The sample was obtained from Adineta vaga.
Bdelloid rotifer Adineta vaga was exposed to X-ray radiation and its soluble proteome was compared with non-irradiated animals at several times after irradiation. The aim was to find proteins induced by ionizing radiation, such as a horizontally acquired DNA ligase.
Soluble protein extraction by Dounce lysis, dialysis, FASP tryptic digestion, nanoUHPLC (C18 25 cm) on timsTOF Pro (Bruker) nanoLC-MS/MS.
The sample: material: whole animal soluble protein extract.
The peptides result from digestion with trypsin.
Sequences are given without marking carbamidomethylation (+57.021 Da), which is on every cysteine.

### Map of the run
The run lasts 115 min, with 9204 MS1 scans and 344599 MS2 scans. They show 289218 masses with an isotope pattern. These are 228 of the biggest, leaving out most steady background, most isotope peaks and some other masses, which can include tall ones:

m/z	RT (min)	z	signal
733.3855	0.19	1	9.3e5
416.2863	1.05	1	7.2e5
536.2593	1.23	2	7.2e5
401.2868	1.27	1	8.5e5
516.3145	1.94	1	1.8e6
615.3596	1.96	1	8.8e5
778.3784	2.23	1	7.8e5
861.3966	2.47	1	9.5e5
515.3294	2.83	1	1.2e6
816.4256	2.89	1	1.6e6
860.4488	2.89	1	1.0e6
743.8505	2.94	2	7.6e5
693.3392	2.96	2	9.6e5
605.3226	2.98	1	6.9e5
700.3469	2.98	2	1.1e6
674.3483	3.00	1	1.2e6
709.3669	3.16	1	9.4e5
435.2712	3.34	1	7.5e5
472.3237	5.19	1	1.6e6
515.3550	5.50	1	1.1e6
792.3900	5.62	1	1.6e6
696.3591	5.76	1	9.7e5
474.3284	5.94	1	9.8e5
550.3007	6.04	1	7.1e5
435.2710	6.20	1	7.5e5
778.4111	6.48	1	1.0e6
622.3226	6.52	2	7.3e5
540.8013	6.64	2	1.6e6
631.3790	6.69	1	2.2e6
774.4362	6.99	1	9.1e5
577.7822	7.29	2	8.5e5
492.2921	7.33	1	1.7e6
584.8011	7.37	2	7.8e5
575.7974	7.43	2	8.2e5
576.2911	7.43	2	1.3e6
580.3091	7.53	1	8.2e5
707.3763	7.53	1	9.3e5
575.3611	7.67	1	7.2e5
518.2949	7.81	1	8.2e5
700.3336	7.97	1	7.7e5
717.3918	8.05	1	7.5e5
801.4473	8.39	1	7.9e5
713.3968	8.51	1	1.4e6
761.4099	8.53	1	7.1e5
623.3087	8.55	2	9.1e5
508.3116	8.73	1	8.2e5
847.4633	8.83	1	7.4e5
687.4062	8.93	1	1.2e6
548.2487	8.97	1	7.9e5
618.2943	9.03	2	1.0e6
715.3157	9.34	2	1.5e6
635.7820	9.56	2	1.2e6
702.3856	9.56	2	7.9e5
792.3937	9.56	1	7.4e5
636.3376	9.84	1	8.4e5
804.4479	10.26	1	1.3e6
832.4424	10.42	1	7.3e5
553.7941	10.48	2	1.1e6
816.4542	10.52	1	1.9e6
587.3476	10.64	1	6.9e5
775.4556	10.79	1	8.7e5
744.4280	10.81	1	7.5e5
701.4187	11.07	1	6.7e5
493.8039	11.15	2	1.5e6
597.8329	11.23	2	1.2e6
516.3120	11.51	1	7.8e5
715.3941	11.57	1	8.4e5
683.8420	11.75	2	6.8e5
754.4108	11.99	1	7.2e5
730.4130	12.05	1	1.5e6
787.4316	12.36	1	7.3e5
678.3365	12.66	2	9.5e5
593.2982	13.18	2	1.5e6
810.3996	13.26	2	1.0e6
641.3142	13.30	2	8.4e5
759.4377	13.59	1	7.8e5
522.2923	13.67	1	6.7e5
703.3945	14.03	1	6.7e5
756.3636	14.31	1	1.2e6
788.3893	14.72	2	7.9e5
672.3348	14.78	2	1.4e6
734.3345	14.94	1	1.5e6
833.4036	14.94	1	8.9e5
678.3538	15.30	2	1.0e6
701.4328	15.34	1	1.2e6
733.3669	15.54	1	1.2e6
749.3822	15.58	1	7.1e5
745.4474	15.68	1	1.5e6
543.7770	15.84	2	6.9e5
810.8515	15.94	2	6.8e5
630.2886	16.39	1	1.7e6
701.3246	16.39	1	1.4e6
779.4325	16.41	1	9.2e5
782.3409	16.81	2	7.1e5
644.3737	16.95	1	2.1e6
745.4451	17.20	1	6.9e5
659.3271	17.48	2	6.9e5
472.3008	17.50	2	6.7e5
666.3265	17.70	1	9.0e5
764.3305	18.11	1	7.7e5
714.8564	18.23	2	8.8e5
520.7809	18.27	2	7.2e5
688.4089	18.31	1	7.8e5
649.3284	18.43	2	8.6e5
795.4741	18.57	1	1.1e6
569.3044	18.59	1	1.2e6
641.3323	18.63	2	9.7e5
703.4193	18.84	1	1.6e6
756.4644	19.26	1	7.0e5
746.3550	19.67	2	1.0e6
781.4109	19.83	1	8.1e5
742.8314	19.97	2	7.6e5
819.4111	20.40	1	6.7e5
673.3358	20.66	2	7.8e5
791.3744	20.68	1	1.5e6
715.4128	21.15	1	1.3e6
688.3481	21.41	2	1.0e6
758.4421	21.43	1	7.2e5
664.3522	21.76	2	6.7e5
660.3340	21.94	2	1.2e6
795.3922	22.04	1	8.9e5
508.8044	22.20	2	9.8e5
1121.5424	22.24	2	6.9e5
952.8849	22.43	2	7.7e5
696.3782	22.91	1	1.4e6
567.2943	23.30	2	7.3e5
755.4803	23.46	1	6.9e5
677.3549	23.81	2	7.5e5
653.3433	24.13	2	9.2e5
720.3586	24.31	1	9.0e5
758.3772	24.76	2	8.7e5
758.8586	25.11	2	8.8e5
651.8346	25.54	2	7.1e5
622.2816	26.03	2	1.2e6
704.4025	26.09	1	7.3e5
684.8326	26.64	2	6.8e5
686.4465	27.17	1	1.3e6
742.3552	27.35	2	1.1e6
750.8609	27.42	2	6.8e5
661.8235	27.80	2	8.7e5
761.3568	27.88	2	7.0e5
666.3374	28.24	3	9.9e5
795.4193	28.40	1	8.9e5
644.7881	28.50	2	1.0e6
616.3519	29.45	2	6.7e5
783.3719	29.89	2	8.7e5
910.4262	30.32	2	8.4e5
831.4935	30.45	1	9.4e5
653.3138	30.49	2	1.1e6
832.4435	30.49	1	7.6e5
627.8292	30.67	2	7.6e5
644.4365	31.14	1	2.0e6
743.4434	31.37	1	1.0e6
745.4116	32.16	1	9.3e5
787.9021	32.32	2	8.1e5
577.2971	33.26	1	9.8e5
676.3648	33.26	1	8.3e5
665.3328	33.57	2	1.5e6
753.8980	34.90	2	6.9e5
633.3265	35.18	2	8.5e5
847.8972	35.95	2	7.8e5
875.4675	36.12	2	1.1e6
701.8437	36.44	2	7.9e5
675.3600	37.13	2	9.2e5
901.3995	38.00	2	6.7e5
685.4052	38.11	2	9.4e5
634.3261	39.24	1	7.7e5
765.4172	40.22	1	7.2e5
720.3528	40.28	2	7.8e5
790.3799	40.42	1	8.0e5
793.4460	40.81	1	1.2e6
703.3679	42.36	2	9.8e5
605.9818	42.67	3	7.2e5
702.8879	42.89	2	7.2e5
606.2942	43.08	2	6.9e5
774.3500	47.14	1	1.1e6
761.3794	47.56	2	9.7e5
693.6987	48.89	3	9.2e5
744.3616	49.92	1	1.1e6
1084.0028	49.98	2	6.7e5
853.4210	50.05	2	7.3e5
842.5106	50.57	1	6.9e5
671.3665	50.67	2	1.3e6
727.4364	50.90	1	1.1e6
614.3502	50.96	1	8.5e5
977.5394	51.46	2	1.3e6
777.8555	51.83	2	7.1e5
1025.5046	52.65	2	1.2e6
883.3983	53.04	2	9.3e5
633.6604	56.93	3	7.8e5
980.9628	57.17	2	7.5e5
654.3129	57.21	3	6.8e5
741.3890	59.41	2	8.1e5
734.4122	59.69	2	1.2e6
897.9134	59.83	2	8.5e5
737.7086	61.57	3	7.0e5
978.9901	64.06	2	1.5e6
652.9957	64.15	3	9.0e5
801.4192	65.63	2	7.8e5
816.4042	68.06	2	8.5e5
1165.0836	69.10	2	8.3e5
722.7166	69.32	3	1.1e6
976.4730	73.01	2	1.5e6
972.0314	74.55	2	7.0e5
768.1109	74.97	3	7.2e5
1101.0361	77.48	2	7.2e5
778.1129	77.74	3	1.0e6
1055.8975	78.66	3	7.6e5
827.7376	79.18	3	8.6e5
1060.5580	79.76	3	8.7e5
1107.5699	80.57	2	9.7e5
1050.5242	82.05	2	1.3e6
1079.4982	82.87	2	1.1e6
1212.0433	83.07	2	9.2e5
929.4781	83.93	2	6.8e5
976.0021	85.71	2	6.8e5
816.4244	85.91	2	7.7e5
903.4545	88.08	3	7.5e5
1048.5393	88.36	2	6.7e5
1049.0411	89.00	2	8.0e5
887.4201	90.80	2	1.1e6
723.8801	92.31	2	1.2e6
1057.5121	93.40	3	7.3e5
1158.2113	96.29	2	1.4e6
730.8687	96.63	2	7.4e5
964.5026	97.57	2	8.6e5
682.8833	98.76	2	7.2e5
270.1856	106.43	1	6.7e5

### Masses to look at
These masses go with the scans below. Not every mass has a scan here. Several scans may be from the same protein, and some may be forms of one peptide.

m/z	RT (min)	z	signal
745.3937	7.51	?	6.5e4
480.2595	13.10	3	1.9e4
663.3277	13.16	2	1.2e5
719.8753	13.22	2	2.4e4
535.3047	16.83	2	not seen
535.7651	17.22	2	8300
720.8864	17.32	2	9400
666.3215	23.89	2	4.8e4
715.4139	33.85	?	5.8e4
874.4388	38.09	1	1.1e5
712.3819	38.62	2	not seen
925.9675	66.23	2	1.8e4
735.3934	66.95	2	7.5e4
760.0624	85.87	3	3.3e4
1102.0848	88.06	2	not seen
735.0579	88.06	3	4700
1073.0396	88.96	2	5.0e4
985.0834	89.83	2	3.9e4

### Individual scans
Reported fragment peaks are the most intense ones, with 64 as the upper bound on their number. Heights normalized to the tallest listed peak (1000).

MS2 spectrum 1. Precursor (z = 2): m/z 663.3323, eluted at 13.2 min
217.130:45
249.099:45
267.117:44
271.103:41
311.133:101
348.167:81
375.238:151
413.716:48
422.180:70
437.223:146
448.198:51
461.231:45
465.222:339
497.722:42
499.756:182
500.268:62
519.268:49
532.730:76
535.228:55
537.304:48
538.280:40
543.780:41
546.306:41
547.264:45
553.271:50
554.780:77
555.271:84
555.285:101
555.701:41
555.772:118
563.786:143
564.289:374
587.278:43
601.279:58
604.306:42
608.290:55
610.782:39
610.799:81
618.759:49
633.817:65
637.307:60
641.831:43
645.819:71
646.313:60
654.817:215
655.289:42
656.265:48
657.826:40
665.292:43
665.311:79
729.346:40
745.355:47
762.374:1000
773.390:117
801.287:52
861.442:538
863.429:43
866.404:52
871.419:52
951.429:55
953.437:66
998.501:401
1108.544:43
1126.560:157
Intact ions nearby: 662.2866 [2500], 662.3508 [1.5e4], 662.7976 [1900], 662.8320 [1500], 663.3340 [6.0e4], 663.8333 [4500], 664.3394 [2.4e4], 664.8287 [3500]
Proposed peptide: AQQHVGTNDSLR 0.99
From: Protein transport protein Sec31A (XAT740_LOCUS51358, A0A816D1M8, Adineta ricciae)
Assignments: 762.374 y7+, 861.442 y8+, 998.501 y9+, 564.289 b5+, 465.222 b4+, 654.817 p-NH3++, 499.756 y9++, 1126.560 y10+, 375.238 y3+, 437.223 a4+, 563.786 y10++, 555.285 y10-H2O++ 13C, 311.133 b3-NH3+, 555.271 y10-NH3++, 554.780 y10-H2O++, 951.429 b9+, 448.198 b4-NH3+, 745.355 y7-NH3+, 547.264 b5-NH3+, 587.278 y5-NH3+, 1108.544 y10-H2O+, 604.306 y5+

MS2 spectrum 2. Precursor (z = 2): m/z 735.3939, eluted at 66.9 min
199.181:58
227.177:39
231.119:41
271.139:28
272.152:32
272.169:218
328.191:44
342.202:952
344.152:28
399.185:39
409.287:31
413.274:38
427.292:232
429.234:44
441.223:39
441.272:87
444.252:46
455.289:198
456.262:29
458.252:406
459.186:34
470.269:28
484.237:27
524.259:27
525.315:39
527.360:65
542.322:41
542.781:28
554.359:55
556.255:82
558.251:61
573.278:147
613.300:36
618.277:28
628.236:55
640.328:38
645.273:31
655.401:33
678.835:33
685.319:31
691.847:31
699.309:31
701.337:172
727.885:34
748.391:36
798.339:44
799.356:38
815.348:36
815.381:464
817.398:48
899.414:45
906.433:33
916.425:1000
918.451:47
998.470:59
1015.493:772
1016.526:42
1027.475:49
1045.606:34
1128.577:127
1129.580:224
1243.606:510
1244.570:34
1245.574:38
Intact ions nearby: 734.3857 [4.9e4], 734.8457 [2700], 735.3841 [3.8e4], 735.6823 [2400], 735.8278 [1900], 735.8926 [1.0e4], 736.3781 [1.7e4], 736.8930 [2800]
Proposed peptide: LIDIVTNQDWPR 0.99
From: Protein transport protein Sec31A (XAT740_LOCUS51358, A0A816D1M8, Adineta ricciae)
Assignments: 916.425 y7+, 342.202 b3+, 1015.493 y8+, 1243.606 y10+, 815.381 y6+, 458.252 y3+, 427.292 a4+, 272.169 y2+, 455.289 b4+, 701.337 y5+, 573.278 y4+, 1128.577 y9+, 441.272 internal-IDIV, 556.255 y4-NH3+, 998.470 y8-NH3+, 199.181 a2+, 554.359 b5+, 429.234 internal-DIVT, 441.223 y3-NH3+, 399.185 y6-H2O++, 227.177 b2+, 613.300 y10-H2O++, 459.186 internal-TNQD, 655.401 b6+

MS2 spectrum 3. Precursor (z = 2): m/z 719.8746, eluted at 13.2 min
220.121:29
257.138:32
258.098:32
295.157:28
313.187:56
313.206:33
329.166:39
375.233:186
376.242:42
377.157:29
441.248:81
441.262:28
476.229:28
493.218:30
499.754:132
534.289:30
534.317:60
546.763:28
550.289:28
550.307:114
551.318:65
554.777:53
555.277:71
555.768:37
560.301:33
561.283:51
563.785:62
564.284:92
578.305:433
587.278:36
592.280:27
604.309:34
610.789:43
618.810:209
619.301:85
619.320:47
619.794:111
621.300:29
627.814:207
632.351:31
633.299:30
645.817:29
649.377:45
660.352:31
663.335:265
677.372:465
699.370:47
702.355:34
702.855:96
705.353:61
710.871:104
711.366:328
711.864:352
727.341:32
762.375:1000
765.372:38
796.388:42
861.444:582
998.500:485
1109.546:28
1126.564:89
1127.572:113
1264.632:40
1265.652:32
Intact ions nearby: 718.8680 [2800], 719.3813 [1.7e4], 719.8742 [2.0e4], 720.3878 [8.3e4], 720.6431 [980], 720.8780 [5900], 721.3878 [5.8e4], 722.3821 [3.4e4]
Compared with scan 1, the neutral mass is about 113.08 Da heavier. Recurring here: scan 1's y3+, y5+, y7+, y8+, y9+, y9++, y10+ and y10++. Shifted by that mass: that scan's b4+ to 578.305 (b5+ here), b5+ to 677.372 (b6+ here).
Proposed peptide: LAQQHVGTNDSLR 0.99
From: Protein transport protein Sec31A (XAT740_LOCUS51358, A0A816D1M8, Adineta ricciae)
Assignments: 762.375 y7+, 861.444 y8+, 998.500 y9+, 677.372 b6+, 578.305 b5+, 711.864 p-NH3++ 13C, 711.366 p-NH3++, 663.335 y12++, 618.810 y11-H2O++, 627.814 y11++, 375.233 y3+, 499.754 y9++, 550.307 a5+, 1127.572 y10+ 13C, 710.871 p-H2O++, 1126.564 y10+, 619.301 y11-NH3++, 441.248 b4+, 555.277 y10-NH3++, 563.785 y10++, 705.353 y6+, 313.187 b3+, 554.777 y10-H2O++, 561.283 b5-NH3+, 649.377 a6+, 1264.632 b12+, 587.278 y5-NH3+, 604.309 y5+, 560.301 b5-H2O+, 660.352 b6-NH3+, 1109.546 y10-NH3+

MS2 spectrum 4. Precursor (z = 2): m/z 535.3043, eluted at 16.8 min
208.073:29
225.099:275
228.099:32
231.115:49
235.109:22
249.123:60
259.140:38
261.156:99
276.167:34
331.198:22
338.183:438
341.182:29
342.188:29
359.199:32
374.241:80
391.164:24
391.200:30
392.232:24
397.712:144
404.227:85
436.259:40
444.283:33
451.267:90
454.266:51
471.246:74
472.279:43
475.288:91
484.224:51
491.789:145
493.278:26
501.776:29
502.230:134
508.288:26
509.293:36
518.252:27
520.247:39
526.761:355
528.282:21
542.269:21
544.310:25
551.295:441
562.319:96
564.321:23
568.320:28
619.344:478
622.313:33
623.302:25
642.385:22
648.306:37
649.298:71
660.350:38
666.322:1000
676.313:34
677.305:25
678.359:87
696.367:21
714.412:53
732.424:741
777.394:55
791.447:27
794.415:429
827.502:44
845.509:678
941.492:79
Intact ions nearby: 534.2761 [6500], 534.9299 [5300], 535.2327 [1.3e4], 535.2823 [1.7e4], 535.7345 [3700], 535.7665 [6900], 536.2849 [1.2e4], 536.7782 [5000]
Proposed peptide: SHILGSTLGGK 0.99
From: Protein transport protein Sec31A (XAT740_LOCUS51358, A0A816D1M8, Adineta ricciae)
Assignments: 732.424 y8+, 845.509 y9+, 619.344 y7+, 338.183 b3+, 225.099 b2+, 491.789 y10++, 261.156 y3+, 562.319 y6+, 475.288 y5+, 451.267 b4+, 678.359 b7-H2O+, 374.241 y4+, 714.412 y8-H2O+, 827.502 y9-H2O+, 791.447 b8-H2O+, 508.288 b5+, 544.310 y6-H2O+, 696.367 b7+

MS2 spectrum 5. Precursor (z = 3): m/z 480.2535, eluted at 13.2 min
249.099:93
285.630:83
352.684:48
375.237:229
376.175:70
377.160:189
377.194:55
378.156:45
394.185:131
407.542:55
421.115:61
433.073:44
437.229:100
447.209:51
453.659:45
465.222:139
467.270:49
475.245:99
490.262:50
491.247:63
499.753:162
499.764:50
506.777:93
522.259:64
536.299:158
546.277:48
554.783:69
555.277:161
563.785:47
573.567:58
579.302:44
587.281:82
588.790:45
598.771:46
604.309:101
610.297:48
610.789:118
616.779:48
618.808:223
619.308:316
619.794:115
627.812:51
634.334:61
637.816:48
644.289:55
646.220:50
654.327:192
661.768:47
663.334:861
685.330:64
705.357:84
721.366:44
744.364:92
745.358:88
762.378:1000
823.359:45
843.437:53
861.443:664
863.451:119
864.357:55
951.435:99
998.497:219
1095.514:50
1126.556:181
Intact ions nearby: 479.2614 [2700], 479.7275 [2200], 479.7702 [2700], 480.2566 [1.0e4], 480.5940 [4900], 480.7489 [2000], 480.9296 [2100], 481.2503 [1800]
Same neutral mass as scan 3, at another charge and at about the same time. Recurring here: scan 3's y7+, y8+, y9+, y9++, y10+, y10++, y11++ and y12++.
Proposed peptide: LAQQHVGTNDSLR 0.99
From: Protein transport protein Sec31A (XAT740_LOCUS51358, A0A816D1M8, Adineta ricciae)
Assignments: 762.378 y7+, 663.334 y12++, 861.443 y8+, 619.308 y11-NH3++, 375.237 y3+, 618.808 y11-H2O++, 998.497 y9+, 654.327 y12-H2O++, 1126.556 y10+, 499.753 y9++, 555.277 y10-NH3++, 465.222 internal-AQQH, 394.185 internal-QQH, 604.309 y5+, 475.245 b9++, 744.364 y7-H2O+, 745.358 y7-NH3+, 705.357 y6+, 587.281 y5-NH3+, 554.783 y10-H2O++, 491.247 y9-NH3++, 843.437 y8-H2O+, 627.812 y11++, 490.262 y4+, 563.785 y10++

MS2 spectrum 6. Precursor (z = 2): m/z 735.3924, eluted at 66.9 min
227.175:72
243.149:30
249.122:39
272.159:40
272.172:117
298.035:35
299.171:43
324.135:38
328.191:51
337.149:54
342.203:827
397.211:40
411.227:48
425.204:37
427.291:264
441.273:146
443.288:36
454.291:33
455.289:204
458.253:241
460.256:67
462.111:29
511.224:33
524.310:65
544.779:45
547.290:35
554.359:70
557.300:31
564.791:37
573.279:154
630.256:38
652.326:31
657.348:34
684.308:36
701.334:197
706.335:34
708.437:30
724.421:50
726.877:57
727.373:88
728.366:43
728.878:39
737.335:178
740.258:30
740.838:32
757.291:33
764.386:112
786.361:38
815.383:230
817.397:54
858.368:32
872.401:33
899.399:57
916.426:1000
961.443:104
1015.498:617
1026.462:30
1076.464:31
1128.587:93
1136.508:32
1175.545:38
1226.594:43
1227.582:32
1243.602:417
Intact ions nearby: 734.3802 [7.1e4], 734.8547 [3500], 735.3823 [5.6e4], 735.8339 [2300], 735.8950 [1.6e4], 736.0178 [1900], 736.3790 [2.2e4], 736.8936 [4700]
The same precursor as scan 2 and at about the same time. Recurring here: scan 2's y3+, y4+, y5+, y6+, y7+, y8+, y9+ and y10+.
Proposed peptide: LIDIVTNQDWPR 0.99
From: Protein transport protein Sec31A (XAT740_LOCUS51358, A0A816D1M8, Adineta ricciae)
Assignments: 916.426 y7+, 342.203 b3+, 1015.498 y8+, 1243.602 y10+, 427.291 a4+, 458.253 y3+, 815.383 y6+, 455.289 b4+, 701.334 y5+, 573.279 y4+, 441.273 internal-IDIV, 272.172 y2+, 1128.587 y9+, 727.373 p-NH3++ 13C, 227.175 b2+, 554.359 b5+, 726.877 p-NH3++, 899.399 y7-NH3+, 1226.594 y10-NH3+, 564.791 y9++, 684.308 y5-NH3+

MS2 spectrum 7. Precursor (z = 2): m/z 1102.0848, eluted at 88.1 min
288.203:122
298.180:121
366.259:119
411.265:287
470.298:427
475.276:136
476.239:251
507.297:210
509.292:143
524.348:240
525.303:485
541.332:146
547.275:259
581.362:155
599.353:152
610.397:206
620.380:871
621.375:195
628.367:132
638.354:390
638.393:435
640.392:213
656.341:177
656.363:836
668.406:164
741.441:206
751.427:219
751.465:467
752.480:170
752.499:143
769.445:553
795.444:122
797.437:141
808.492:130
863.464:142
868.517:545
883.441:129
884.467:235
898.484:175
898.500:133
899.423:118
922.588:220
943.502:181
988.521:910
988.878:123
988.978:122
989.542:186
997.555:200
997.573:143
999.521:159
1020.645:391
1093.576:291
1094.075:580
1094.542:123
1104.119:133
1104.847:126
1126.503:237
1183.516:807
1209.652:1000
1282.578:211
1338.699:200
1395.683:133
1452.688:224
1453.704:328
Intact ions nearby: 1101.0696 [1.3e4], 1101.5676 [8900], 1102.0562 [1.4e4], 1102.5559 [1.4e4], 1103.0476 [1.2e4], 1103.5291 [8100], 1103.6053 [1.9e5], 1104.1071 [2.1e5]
Proposed peptide: NLPLSLIGLVGNDDNGHWLR 0.99
From: Carbohydrate kinase PfkB domain-containing protein (EDS130_LOCUS4004, A0A813RMS7, Adineta ricciae)
Assignments: 988.521 y18++, 620.380 b6-H2O+, 1183.516 y10+, 1094.075 p-NH3++ 13C, 525.303 b5+, 751.465 b7+, 638.393 b6+, 1020.645 b10+, 1453.704 y13+ 13C, 1093.576 p-NH3++, 524.348 internal-PLSLI, 1126.503 y9+, 1452.688 y13+, 1282.578 y11+, 507.297 b5-H2O+, 581.362 internal-PLSLIG, 1395.683 y12+, 808.492 b8+, 883.441 y16++, 288.203 y2+

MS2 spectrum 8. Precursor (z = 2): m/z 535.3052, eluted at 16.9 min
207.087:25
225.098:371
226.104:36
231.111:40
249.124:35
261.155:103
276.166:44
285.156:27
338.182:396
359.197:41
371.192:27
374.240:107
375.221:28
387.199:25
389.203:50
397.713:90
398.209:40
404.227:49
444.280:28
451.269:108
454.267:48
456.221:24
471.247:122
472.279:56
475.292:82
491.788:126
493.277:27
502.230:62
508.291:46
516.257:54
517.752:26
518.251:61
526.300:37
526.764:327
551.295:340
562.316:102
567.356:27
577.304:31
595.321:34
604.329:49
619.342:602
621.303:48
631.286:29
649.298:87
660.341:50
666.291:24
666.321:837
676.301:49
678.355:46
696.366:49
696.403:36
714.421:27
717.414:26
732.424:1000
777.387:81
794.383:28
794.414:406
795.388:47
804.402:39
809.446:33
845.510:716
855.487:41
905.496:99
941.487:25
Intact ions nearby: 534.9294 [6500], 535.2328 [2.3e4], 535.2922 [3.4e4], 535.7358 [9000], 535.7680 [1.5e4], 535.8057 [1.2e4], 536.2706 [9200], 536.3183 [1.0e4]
Same precursor as scan 4 and at about the same time. Shared peaks include that scan's y3+, y4+, y5+, y6+, y7+, y8+, y9+ and y10++.
Proposed peptide: SHILGSTLGGK 0.99
From: Protein transport protein Sec31A (XAT740_LOCUS51358, A0A816D1M8, Adineta ricciae)
Assignments: 732.424 y8+, 845.510 y9+, 619.342 y7+, 338.182 b3+, 225.098 b2+, 491.788 y10++, 451.269 b4+, 374.240 y4+, 261.155 y3+, 562.316 y6+, 905.496 b10-H2O+, 475.292 y5+, 696.366 b7+, 508.291 b5+, 678.355 b7-H2O+, 526.300 p-H2O++, 595.321 b6+, 809.446 b8+, 577.304 b6-H2O+, 714.421 y8-H2O+, 207.087 b2-H2O+

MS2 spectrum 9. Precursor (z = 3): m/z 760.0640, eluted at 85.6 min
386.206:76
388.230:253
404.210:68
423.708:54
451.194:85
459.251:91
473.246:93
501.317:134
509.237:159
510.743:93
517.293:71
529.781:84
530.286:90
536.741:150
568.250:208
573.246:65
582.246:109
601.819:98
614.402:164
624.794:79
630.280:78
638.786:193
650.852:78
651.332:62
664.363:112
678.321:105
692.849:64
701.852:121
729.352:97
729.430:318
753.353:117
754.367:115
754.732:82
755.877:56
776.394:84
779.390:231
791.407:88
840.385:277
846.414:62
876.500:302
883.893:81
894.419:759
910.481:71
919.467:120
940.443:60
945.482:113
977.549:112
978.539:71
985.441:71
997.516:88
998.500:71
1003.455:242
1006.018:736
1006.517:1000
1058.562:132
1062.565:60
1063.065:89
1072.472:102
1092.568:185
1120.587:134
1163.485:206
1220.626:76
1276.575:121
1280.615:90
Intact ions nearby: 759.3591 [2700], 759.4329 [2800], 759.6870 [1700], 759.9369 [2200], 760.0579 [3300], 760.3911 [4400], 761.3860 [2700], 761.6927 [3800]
Proposed peptide: GPIPAEH(+15.99)QVIQDTFDLLVNR 0.40; alternatively GPIP(+15.99)AEHQVIQDTFDLLVNR 0.35; alternatively something unlisted 0.25
Localization is not certain.
From: Protein transport protein Sec31A (XAT740_LOCUS51358, A0A816D1M8, Adineta ricciae), if the peptide is right
Assignments (top candidate): 1006.517 y17++ 13C, 1006.018 y17++, 729.430 y6+, 876.500 y7+, 388.230 y3+, 1092.568 y9+, 614.402 y5+, 501.317 y4+, 1058.562 b10+, 701.852 b13++, 945.482 b9+, 977.549 y8+, 678.321 internal-PAEH(+15.99)QV, 601.819 y10-H2O++, 473.246 b9++, 530.286 b10++ 13C, 1063.065 y18++ 13C, 997.516 y17-NH3++, 451.194 internal-PAEH(+15.99), 529.781 b10++, 1220.626 y10+, 692.849 b13-H2O++, 651.332 b12++, 846.414 b8+, 1062.565 y18++, 423.708 b8++

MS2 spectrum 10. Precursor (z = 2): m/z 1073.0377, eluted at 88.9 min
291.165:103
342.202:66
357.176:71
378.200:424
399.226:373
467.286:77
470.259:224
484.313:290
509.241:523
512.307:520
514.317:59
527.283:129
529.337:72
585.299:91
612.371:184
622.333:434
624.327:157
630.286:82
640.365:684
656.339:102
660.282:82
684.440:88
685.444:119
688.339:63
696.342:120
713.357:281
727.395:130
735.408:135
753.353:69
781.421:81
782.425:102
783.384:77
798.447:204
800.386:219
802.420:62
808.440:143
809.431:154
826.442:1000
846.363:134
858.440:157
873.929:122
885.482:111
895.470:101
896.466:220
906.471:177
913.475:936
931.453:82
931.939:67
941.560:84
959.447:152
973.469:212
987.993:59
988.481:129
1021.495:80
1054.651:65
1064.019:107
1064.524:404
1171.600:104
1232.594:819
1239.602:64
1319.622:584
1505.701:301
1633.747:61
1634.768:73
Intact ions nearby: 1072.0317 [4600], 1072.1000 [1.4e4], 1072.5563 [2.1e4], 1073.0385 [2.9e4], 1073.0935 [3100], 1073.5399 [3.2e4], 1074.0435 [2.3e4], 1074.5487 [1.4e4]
Proposed peptide: GILDLQWSPNDGNLLMSSGK 0.99
From: a variant or close relative of Protein transport protein Sec31A (XAT740_LOCUS51358, A0A816D1M8, Adineta ricciae)
Assignments: 826.442 b7+, 913.475 b8+, 1232.594 y12+, 640.365 b6+, 1319.622 y13+, 509.241 y5+, 512.307 b5+, 622.333 y6+, 378.200 y4+, 1064.524 p-NH3++, 399.226 b4+, 1505.701 y14+, 484.313 a5+, 470.259 internal-LDLQ, 896.466 b8-NH3+, 798.447 a7+, 612.371 a6+, 906.471 y9+, 809.431 b7-NH3+, 808.440 b7-H2O+, 735.408 y7+, 873.929 y16++, 885.482 a8+, 1064.019 p-H2O++, 291.165 y3+, 895.470 b8-H2O+, 931.453 y17++, 1021.495 y10+, 357.176 internal-DLQ, 753.353 y14++, 342.202 internal-ILD, 1239.602 b11+, 1633.747 y15+, 987.993 y18++

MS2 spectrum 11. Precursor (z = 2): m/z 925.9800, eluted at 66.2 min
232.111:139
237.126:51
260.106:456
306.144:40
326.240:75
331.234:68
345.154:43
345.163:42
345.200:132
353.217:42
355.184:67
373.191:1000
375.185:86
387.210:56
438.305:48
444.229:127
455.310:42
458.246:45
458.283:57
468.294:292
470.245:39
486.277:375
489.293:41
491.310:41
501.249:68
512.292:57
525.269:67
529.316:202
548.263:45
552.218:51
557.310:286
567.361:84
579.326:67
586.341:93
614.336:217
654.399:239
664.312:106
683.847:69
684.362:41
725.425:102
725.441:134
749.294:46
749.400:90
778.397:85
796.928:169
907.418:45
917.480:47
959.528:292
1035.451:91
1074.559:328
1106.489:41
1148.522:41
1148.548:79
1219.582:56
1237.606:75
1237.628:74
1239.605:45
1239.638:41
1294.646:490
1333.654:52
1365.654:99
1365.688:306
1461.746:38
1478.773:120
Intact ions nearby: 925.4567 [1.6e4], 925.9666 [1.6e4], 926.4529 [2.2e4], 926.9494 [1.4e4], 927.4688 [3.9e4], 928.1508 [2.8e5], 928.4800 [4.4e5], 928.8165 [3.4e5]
Proposed peptide: CVILAGYDSFASVHALK 0.99
From: F5/8 type C domain-containing protein (EDS130_LOCUS26836, A0A814YG74, Adineta ricciae)
Assignments: 373.191 b3+, 1294.646 y12+, 260.106 b2+, 486.277 b4+, 1074.559 y10+, 1365.688 y13+, 468.294 y4+, 959.528 y9+, 557.310 b5+, 654.399 y6+, 614.336 b6+, 529.316 a5+, 232.111 a2+, 345.200 a3+, 1478.773 y14+, 725.425 y7+, 1365.654 b13-H2O+, 586.341 a6+, 567.361 y5+, 1237.628 y11+, 331.234 y3+, 355.184 b3-H2O+, 458.283 a4+, 917.480 p-NH3++, 306.144 internal-SFA, 1461.746 y14-NH3+

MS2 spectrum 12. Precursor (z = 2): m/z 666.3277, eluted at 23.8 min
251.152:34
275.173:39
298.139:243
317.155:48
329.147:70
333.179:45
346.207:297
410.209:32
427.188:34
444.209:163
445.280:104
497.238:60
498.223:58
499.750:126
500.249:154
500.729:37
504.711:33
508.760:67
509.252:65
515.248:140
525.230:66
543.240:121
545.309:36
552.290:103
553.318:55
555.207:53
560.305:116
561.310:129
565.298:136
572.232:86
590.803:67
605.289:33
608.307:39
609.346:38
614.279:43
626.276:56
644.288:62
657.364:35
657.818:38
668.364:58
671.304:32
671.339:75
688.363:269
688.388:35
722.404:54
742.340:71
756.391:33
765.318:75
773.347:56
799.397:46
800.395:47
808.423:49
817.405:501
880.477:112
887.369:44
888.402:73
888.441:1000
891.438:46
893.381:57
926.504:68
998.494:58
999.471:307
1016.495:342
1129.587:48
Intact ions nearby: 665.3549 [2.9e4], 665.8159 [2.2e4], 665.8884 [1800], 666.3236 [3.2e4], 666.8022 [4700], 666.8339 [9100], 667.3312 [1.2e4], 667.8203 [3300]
Proposed peptide: (+42.01)-TATQAEIEEAAR 0.85; alternatively something unlisted 0.15
From: Uncharacterized protein (JYZ213_LOCUS39730, A0A815NTB4, Adineta steineri)
Assignments: 888.441 y8+, 817.405 y7+, 1016.495 y9+, 999.471 y9-NH3+, 688.363 y6+, 298.139 b3-H2O+, 444.209 b4+, 500.249 y9-H2O++ 13C, 515.248 b5+, 499.750 y9-H2O++, 671.339 y6-NH3+, 329.147 internal-QAE, 508.760 y9++, 644.288 b6+, 497.238 b5-H2O+, 498.223 b5-NH3+, 998.494 y9-H2O+, 626.276 b6-H2O+, 800.395 y7-H2O+ 13C, 799.397 y7-H2O+, 657.818 p-NH3++, 427.188 b4-NH3+

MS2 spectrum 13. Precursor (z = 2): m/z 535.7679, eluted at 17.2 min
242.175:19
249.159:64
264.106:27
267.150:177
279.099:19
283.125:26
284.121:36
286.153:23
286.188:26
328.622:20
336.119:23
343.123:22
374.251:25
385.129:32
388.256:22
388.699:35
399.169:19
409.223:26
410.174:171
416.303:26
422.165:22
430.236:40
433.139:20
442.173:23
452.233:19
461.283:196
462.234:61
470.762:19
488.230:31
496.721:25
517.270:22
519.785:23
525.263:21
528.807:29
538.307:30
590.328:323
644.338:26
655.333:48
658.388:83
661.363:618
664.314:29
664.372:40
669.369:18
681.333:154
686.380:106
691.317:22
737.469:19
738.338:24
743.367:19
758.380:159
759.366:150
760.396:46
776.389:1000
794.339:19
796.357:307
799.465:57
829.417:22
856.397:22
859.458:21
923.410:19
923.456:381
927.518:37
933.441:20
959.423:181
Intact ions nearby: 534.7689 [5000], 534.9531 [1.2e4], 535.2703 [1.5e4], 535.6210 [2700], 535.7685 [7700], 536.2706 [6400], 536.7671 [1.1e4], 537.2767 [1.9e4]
Proposed peptide: FFDAESAKR 0.99
From: ATP-dependent Clp protease proteolytic subunit (XAT740_LOCUS2236, A0A813RSA9, Adineta ricciae)
Assignments: 776.389 y7+, 661.363 y6+, 923.456 y8+, 590.328 y5+, 461.283 y4+, 267.150 a2+, 410.174 b3+, 758.380 y7-H2O+, 759.366 y7-NH3+, 462.234 y8++, 388.699 y7++, 644.338 y6-NH3+, 286.188 y2-NH3+, 374.251 y3+

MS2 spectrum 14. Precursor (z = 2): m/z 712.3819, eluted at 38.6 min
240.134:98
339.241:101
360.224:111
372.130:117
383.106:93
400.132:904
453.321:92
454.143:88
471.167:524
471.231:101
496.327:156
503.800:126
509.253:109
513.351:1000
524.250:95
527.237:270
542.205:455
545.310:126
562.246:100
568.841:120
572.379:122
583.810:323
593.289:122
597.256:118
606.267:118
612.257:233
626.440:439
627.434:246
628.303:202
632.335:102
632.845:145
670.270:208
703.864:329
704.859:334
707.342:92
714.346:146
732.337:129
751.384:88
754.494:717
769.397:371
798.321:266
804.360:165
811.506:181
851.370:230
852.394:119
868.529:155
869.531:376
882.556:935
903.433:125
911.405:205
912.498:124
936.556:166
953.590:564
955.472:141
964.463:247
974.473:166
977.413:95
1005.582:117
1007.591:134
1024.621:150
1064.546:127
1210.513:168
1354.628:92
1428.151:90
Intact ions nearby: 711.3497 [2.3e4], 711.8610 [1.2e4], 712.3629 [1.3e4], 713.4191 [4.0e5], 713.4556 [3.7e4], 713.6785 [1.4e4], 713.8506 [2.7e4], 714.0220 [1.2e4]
Proposed peptide: CQ(-17.03)QAAQQLPLKR 0.35; alternatively CQQ(-17.03)AAQQLPLKR 0.35; alternatively something unlisted 0.30
Localization is not certain.
From: Protein transport protein Sec31A (XAT740_LOCUS51358, A0A816D1M8, Adineta ricciae), if the peptide is right
Assignments (top candidate): 513.351 y4+, 882.556 y7+, 400.132 b3+, 754.494 y6+, 953.590 y8+, 471.167 b4+, 542.205 b5+, 626.440 y5+, 703.864 p-NH3++, 798.321 b7+, 670.270 b6+, 911.405 b8+, 936.556 y8-NH3+, 496.327 y4-NH3+, 1024.621 y9+, 1007.591 y9-NH3+, 372.130 a3+, 339.241 internal-PLK, 383.106 b3-NH3+, 454.143 b4-NH3+

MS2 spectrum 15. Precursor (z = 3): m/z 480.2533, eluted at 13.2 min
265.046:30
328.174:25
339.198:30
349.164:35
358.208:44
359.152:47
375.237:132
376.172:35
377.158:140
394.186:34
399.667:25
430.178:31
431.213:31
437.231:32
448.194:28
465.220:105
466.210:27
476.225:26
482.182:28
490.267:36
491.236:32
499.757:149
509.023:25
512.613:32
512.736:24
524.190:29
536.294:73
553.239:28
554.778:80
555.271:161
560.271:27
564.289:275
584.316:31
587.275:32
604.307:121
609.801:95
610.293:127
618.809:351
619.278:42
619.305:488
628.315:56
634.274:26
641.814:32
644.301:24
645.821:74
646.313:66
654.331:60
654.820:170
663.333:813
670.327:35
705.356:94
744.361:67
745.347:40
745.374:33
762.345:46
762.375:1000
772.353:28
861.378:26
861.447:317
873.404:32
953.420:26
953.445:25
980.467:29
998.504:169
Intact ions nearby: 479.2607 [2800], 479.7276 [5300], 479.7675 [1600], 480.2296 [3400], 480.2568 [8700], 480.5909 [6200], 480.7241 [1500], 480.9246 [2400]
Same precursor as scan 5 and at about the same time. Recurring here: scan 5's y4+, y5+, y6+, y7+, y8+, y9+, y9++ and y12++.
Proposed peptide: LAQQHVGTNDSLR 0.99
From: Protein transport protein Sec31A (XAT740_LOCUS51358, A0A816D1M8, Adineta ricciae)
Assignments: 762.375 y7+, 663.333 y12++, 619.305 y11-NH3++, 618.809 y11-H2O++, 861.447 y8+, 654.820 y12-NH3++, 998.504 y9+, 555.271 y10-NH3++, 499.757 y9++, 375.237 y3+, 604.307 y5+, 465.220 internal-AQQH, 705.356 y6+, 554.778 y10-H2O++, 744.361 y7-H2O+, 654.331 y12-H2O++, 358.208 y3-NH3+, 745.347 y7-NH3+, 490.267 y4+, 394.186 internal-QQH, 587.275 y5-NH3+

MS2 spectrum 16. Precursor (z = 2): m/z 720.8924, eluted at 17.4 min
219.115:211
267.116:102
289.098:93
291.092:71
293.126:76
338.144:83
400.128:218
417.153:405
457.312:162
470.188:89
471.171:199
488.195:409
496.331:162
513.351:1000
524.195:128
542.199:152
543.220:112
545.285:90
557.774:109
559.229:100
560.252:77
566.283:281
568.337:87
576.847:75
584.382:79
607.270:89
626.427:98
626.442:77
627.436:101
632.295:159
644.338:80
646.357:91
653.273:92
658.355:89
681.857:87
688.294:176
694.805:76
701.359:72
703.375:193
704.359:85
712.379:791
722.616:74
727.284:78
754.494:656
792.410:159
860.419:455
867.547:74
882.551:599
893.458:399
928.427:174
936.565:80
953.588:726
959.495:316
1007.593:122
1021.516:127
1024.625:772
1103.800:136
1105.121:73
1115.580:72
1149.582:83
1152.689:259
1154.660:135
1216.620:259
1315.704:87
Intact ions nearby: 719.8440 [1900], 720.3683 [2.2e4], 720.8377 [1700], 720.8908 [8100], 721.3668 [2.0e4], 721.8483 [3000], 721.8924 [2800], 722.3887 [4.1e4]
Proposed peptide: CQQAAQQLPLKR 0.99
From: Protein transport protein Sec31A (XAT740_LOCUS51358, A0A816D1M8, Adineta ricciae)
Assignments: 513.351 y4+, 712.379 p-NH3++, 1024.625 y9+, 953.588 y8+, 754.494 y6+, 882.551 y7+, 488.195 b4+, 417.153 b3+, 1152.689 y10+, 400.128 b3-NH3+, 928.427 b8+, 542.199 b5-NH3+, 1007.593 y9-NH3+, 559.229 b5+, 289.098 b2+, 568.337 y10-NH3++, 936.565 y8-NH3+, 576.847 y10++

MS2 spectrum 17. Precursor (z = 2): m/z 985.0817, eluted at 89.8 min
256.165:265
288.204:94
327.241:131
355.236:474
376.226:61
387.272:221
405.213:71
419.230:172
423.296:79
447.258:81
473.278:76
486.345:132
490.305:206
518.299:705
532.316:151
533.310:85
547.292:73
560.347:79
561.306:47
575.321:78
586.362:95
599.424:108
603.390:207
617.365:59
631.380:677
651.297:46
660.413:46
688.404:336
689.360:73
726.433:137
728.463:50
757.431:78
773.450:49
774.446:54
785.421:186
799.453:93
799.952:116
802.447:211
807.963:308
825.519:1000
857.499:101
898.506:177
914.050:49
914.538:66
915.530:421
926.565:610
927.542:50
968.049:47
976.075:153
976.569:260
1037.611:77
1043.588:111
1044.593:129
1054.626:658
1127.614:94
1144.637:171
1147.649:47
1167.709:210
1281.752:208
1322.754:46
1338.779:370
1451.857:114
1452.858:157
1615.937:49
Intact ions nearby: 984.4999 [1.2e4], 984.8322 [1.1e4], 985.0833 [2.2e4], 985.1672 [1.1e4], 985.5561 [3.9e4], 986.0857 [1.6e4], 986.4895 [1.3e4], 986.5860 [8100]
Proposed peptide: AALVYLGNLQTPELVVLR 0.99
From: Protein transport protein Sec31A (XAT740_LOCUS51358, A0A816D1M8, Adineta ricciae)
Assignments: 825.519 y7+, 518.299 b5+, 631.380 b6+, 1054.626 y9+, 926.565 y8+, 355.236 b4+, 915.530 b9+, 1338.779 y12+, 688.404 b7+, 807.963 y14++, 256.165 b3+, 976.569 p-NH3++, 387.272 y3+, 802.447 b8+, 1167.709 y10+, 1281.752 y11+, 603.390 a6+, 490.305 a5+, 785.421 b8-NH3+, 898.506 b9-NH3+, 1144.637 b11+, 1452.858 y13+ 13C, 976.075 p-H2O++, 726.433 y13++, 486.345 y4+, 327.241 a4+, 1044.593 b10+ 13C, 799.952 y14-NH3++ 13C, 1451.857 y13+, 1043.588 b10+, 599.424 y5+, 857.499 y15++, 288.204 y2+, 1127.614 b11-NH3+, 799.453 y14-NH3++, 447.258 internal-ALVY, 376.226 internal-LVY, 774.446 a8+, 728.463 y6+, 914.050 y16++, 660.413 a7+

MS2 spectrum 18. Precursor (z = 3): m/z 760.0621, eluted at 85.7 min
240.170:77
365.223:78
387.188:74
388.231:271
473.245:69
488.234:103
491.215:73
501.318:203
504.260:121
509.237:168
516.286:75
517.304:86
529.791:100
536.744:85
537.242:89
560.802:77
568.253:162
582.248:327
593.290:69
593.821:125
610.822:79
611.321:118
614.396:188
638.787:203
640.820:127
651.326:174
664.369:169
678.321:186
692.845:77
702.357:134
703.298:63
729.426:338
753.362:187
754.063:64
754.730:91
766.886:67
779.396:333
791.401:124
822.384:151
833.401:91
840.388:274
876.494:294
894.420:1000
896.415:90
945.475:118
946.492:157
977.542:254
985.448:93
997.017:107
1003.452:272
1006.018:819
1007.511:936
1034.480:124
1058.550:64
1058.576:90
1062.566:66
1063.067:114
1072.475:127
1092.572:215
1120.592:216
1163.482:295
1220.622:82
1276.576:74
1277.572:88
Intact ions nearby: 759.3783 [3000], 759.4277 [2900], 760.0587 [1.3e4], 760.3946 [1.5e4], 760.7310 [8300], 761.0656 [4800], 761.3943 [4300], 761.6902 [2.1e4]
Proposed peptide: GPIPAEH(+15.99)QVIQDTFDLLVNR 0.35; alternatively GPIP(+15.99)AEHQVIQDTFDLLVNR 0.20; alternatively something unlisted 0.45
Localization is not certain.
From: Protein transport protein Sec31A (XAT740_LOCUS51358, A0A816D1M8, Adineta ricciae), if the peptide is right
Assignments (top candidate): 1006.018 y17++, 729.426 y6+, 876.494 y7+, 388.231 y3+, 977.542 y8+, 1092.572 y9+, 501.318 y4+, 614.396 y5+, 678.321 internal-PAEH(+15.99)QV, 651.326 b12++, 593.821 b11++, 945.475 b9+, 611.321 y10++ 13C, 1063.067 y18++ 13C, 997.017 y17-H2O++, 529.791 b10++, 1220.622 y10+, 610.822 y10++, 365.223 b4+, 240.170 a3+, 692.845 b13-H2O++, 473.245 b9++, 766.886 b14-NH3++, 1062.566 y18++, 754.063 p-H2O+++, 1058.550 b10+

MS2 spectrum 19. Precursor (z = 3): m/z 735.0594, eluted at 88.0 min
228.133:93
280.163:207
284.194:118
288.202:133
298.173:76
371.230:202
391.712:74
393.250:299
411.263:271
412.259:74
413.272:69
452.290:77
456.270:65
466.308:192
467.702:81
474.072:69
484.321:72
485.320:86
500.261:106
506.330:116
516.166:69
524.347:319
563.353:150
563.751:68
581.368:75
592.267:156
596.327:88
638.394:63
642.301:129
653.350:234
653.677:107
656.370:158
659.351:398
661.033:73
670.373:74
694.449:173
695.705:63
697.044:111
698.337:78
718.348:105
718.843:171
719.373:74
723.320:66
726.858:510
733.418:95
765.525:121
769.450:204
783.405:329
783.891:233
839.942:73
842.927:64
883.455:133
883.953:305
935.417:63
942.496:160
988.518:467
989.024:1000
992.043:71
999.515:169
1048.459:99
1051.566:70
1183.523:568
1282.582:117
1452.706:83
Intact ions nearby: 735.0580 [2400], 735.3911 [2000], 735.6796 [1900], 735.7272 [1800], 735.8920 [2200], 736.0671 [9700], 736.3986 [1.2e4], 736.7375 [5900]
The same neutral mass as scan 7, at another charge and at about the same time. Shared peaks include that scan's b6+, y2+, y10+, y11+, y13+, y16++ and y18++.
Proposed peptide: NLPLSLIGLVGNDDNGHWLR 0.99
From: Carbohydrate kinase PfkB domain-containing protein (EDS130_LOCUS4004, A0A813RMS7, Adineta ricciae)
Assignments: 989.024 y18++ 13C, 1183.523 y10+, 726.858 y13++, 988.518 y18++, 659.351 y18+++, 783.405 y14++, 524.347 internal-PLSLI, 411.263 internal-LPLS, 371.230 internal-SLIG, 718.843 y13-NH3++ 13C, 592.267 y10++, 288.202 y2+, 883.455 y16++, 1282.582 y11+, 697.044 y19+++, 718.348 y13-NH3++, 228.133 b2+, 1452.706 y13+, 698.337 y12++, 581.368 internal-PLSLIG, 391.712 y6++, 839.942 y15++, 563.751 y9++, 456.270 y3-H2O+, 638.394 b6+

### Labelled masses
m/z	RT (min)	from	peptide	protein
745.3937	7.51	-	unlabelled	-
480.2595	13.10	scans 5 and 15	LAQQHVGTNDSLR	Protein transport protein Sec31A (A0A816D1M8)
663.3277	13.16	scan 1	AQQHVGTNDSLR	Protein transport protein Sec31A (A0A816D1M8)
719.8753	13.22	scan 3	LAQQHVGTNDSLR	Protein transport protein Sec31A (A0A816D1M8)
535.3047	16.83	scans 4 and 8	SHILGSTLGGK	Protein transport protein Sec31A (A0A816D1M8)
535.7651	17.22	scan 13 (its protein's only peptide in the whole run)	FFDAESAKR	ATP-dependent Clp protease proteolytic subunit (A0A813RSA9) (rests on one peptide)
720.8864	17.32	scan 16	CQQAAQQLPLKR	Protein transport protein Sec31A (A0A816D1M8)
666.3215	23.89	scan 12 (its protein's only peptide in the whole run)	(+42.01)-TATQAEIEEAAR	Uncharacterized protein (A0A815NTB4) (rests on one peptide)
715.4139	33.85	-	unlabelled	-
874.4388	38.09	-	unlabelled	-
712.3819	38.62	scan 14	CQ(-17.03)QAAQQLPLKR (only a guess)	Protein transport protein Sec31A (A0A816D1M8), if the peptide is right
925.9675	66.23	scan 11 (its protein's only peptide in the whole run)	CVILAGYDSFASVHALK	F5/8 type C domain-containing protein (A0A814YG74) (rests on one peptide)
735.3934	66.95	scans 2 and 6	LIDIVTNQDWPR	Protein transport protein Sec31A (A0A816D1M8)
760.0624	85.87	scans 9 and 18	GPIPAEH(+15.99)QVIQDTFDLLVNR (only a guess)	Protein transport protein Sec31A (A0A816D1M8), if the peptide is right
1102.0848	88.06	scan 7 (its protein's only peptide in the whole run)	NLPLSLIGLVGNDDNGHWLR	Carbohydrate kinase PfkB domain-containing protein (A0A813RMS7) (rests on one peptide)
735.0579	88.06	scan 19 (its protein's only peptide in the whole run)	NLPLSLIGLVGNDDNGHWLR	Carbohydrate kinase PfkB domain-containing protein (A0A813RMS7) (rests on one peptide)
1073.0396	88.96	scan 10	GILDLQWSPNDGNLLMSSGK	a variant or close relative of Protein transport protein Sec31A (A0A816D1M8)
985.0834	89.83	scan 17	AALVYLGNLQTPELVVLR	Protein transport protein Sec31A (A0A816D1M8)

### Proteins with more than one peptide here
- Scans 1, 2, 3, 4, 5, 6, 8, 10, 15, 16 and 17: 7 peptides of Protein transport protein Sec31A (XAT740_LOCUS51358, A0A816D1M8, Adineta ricciae) or of its close relatives. Scans 9, 14 and 18 may belong here too.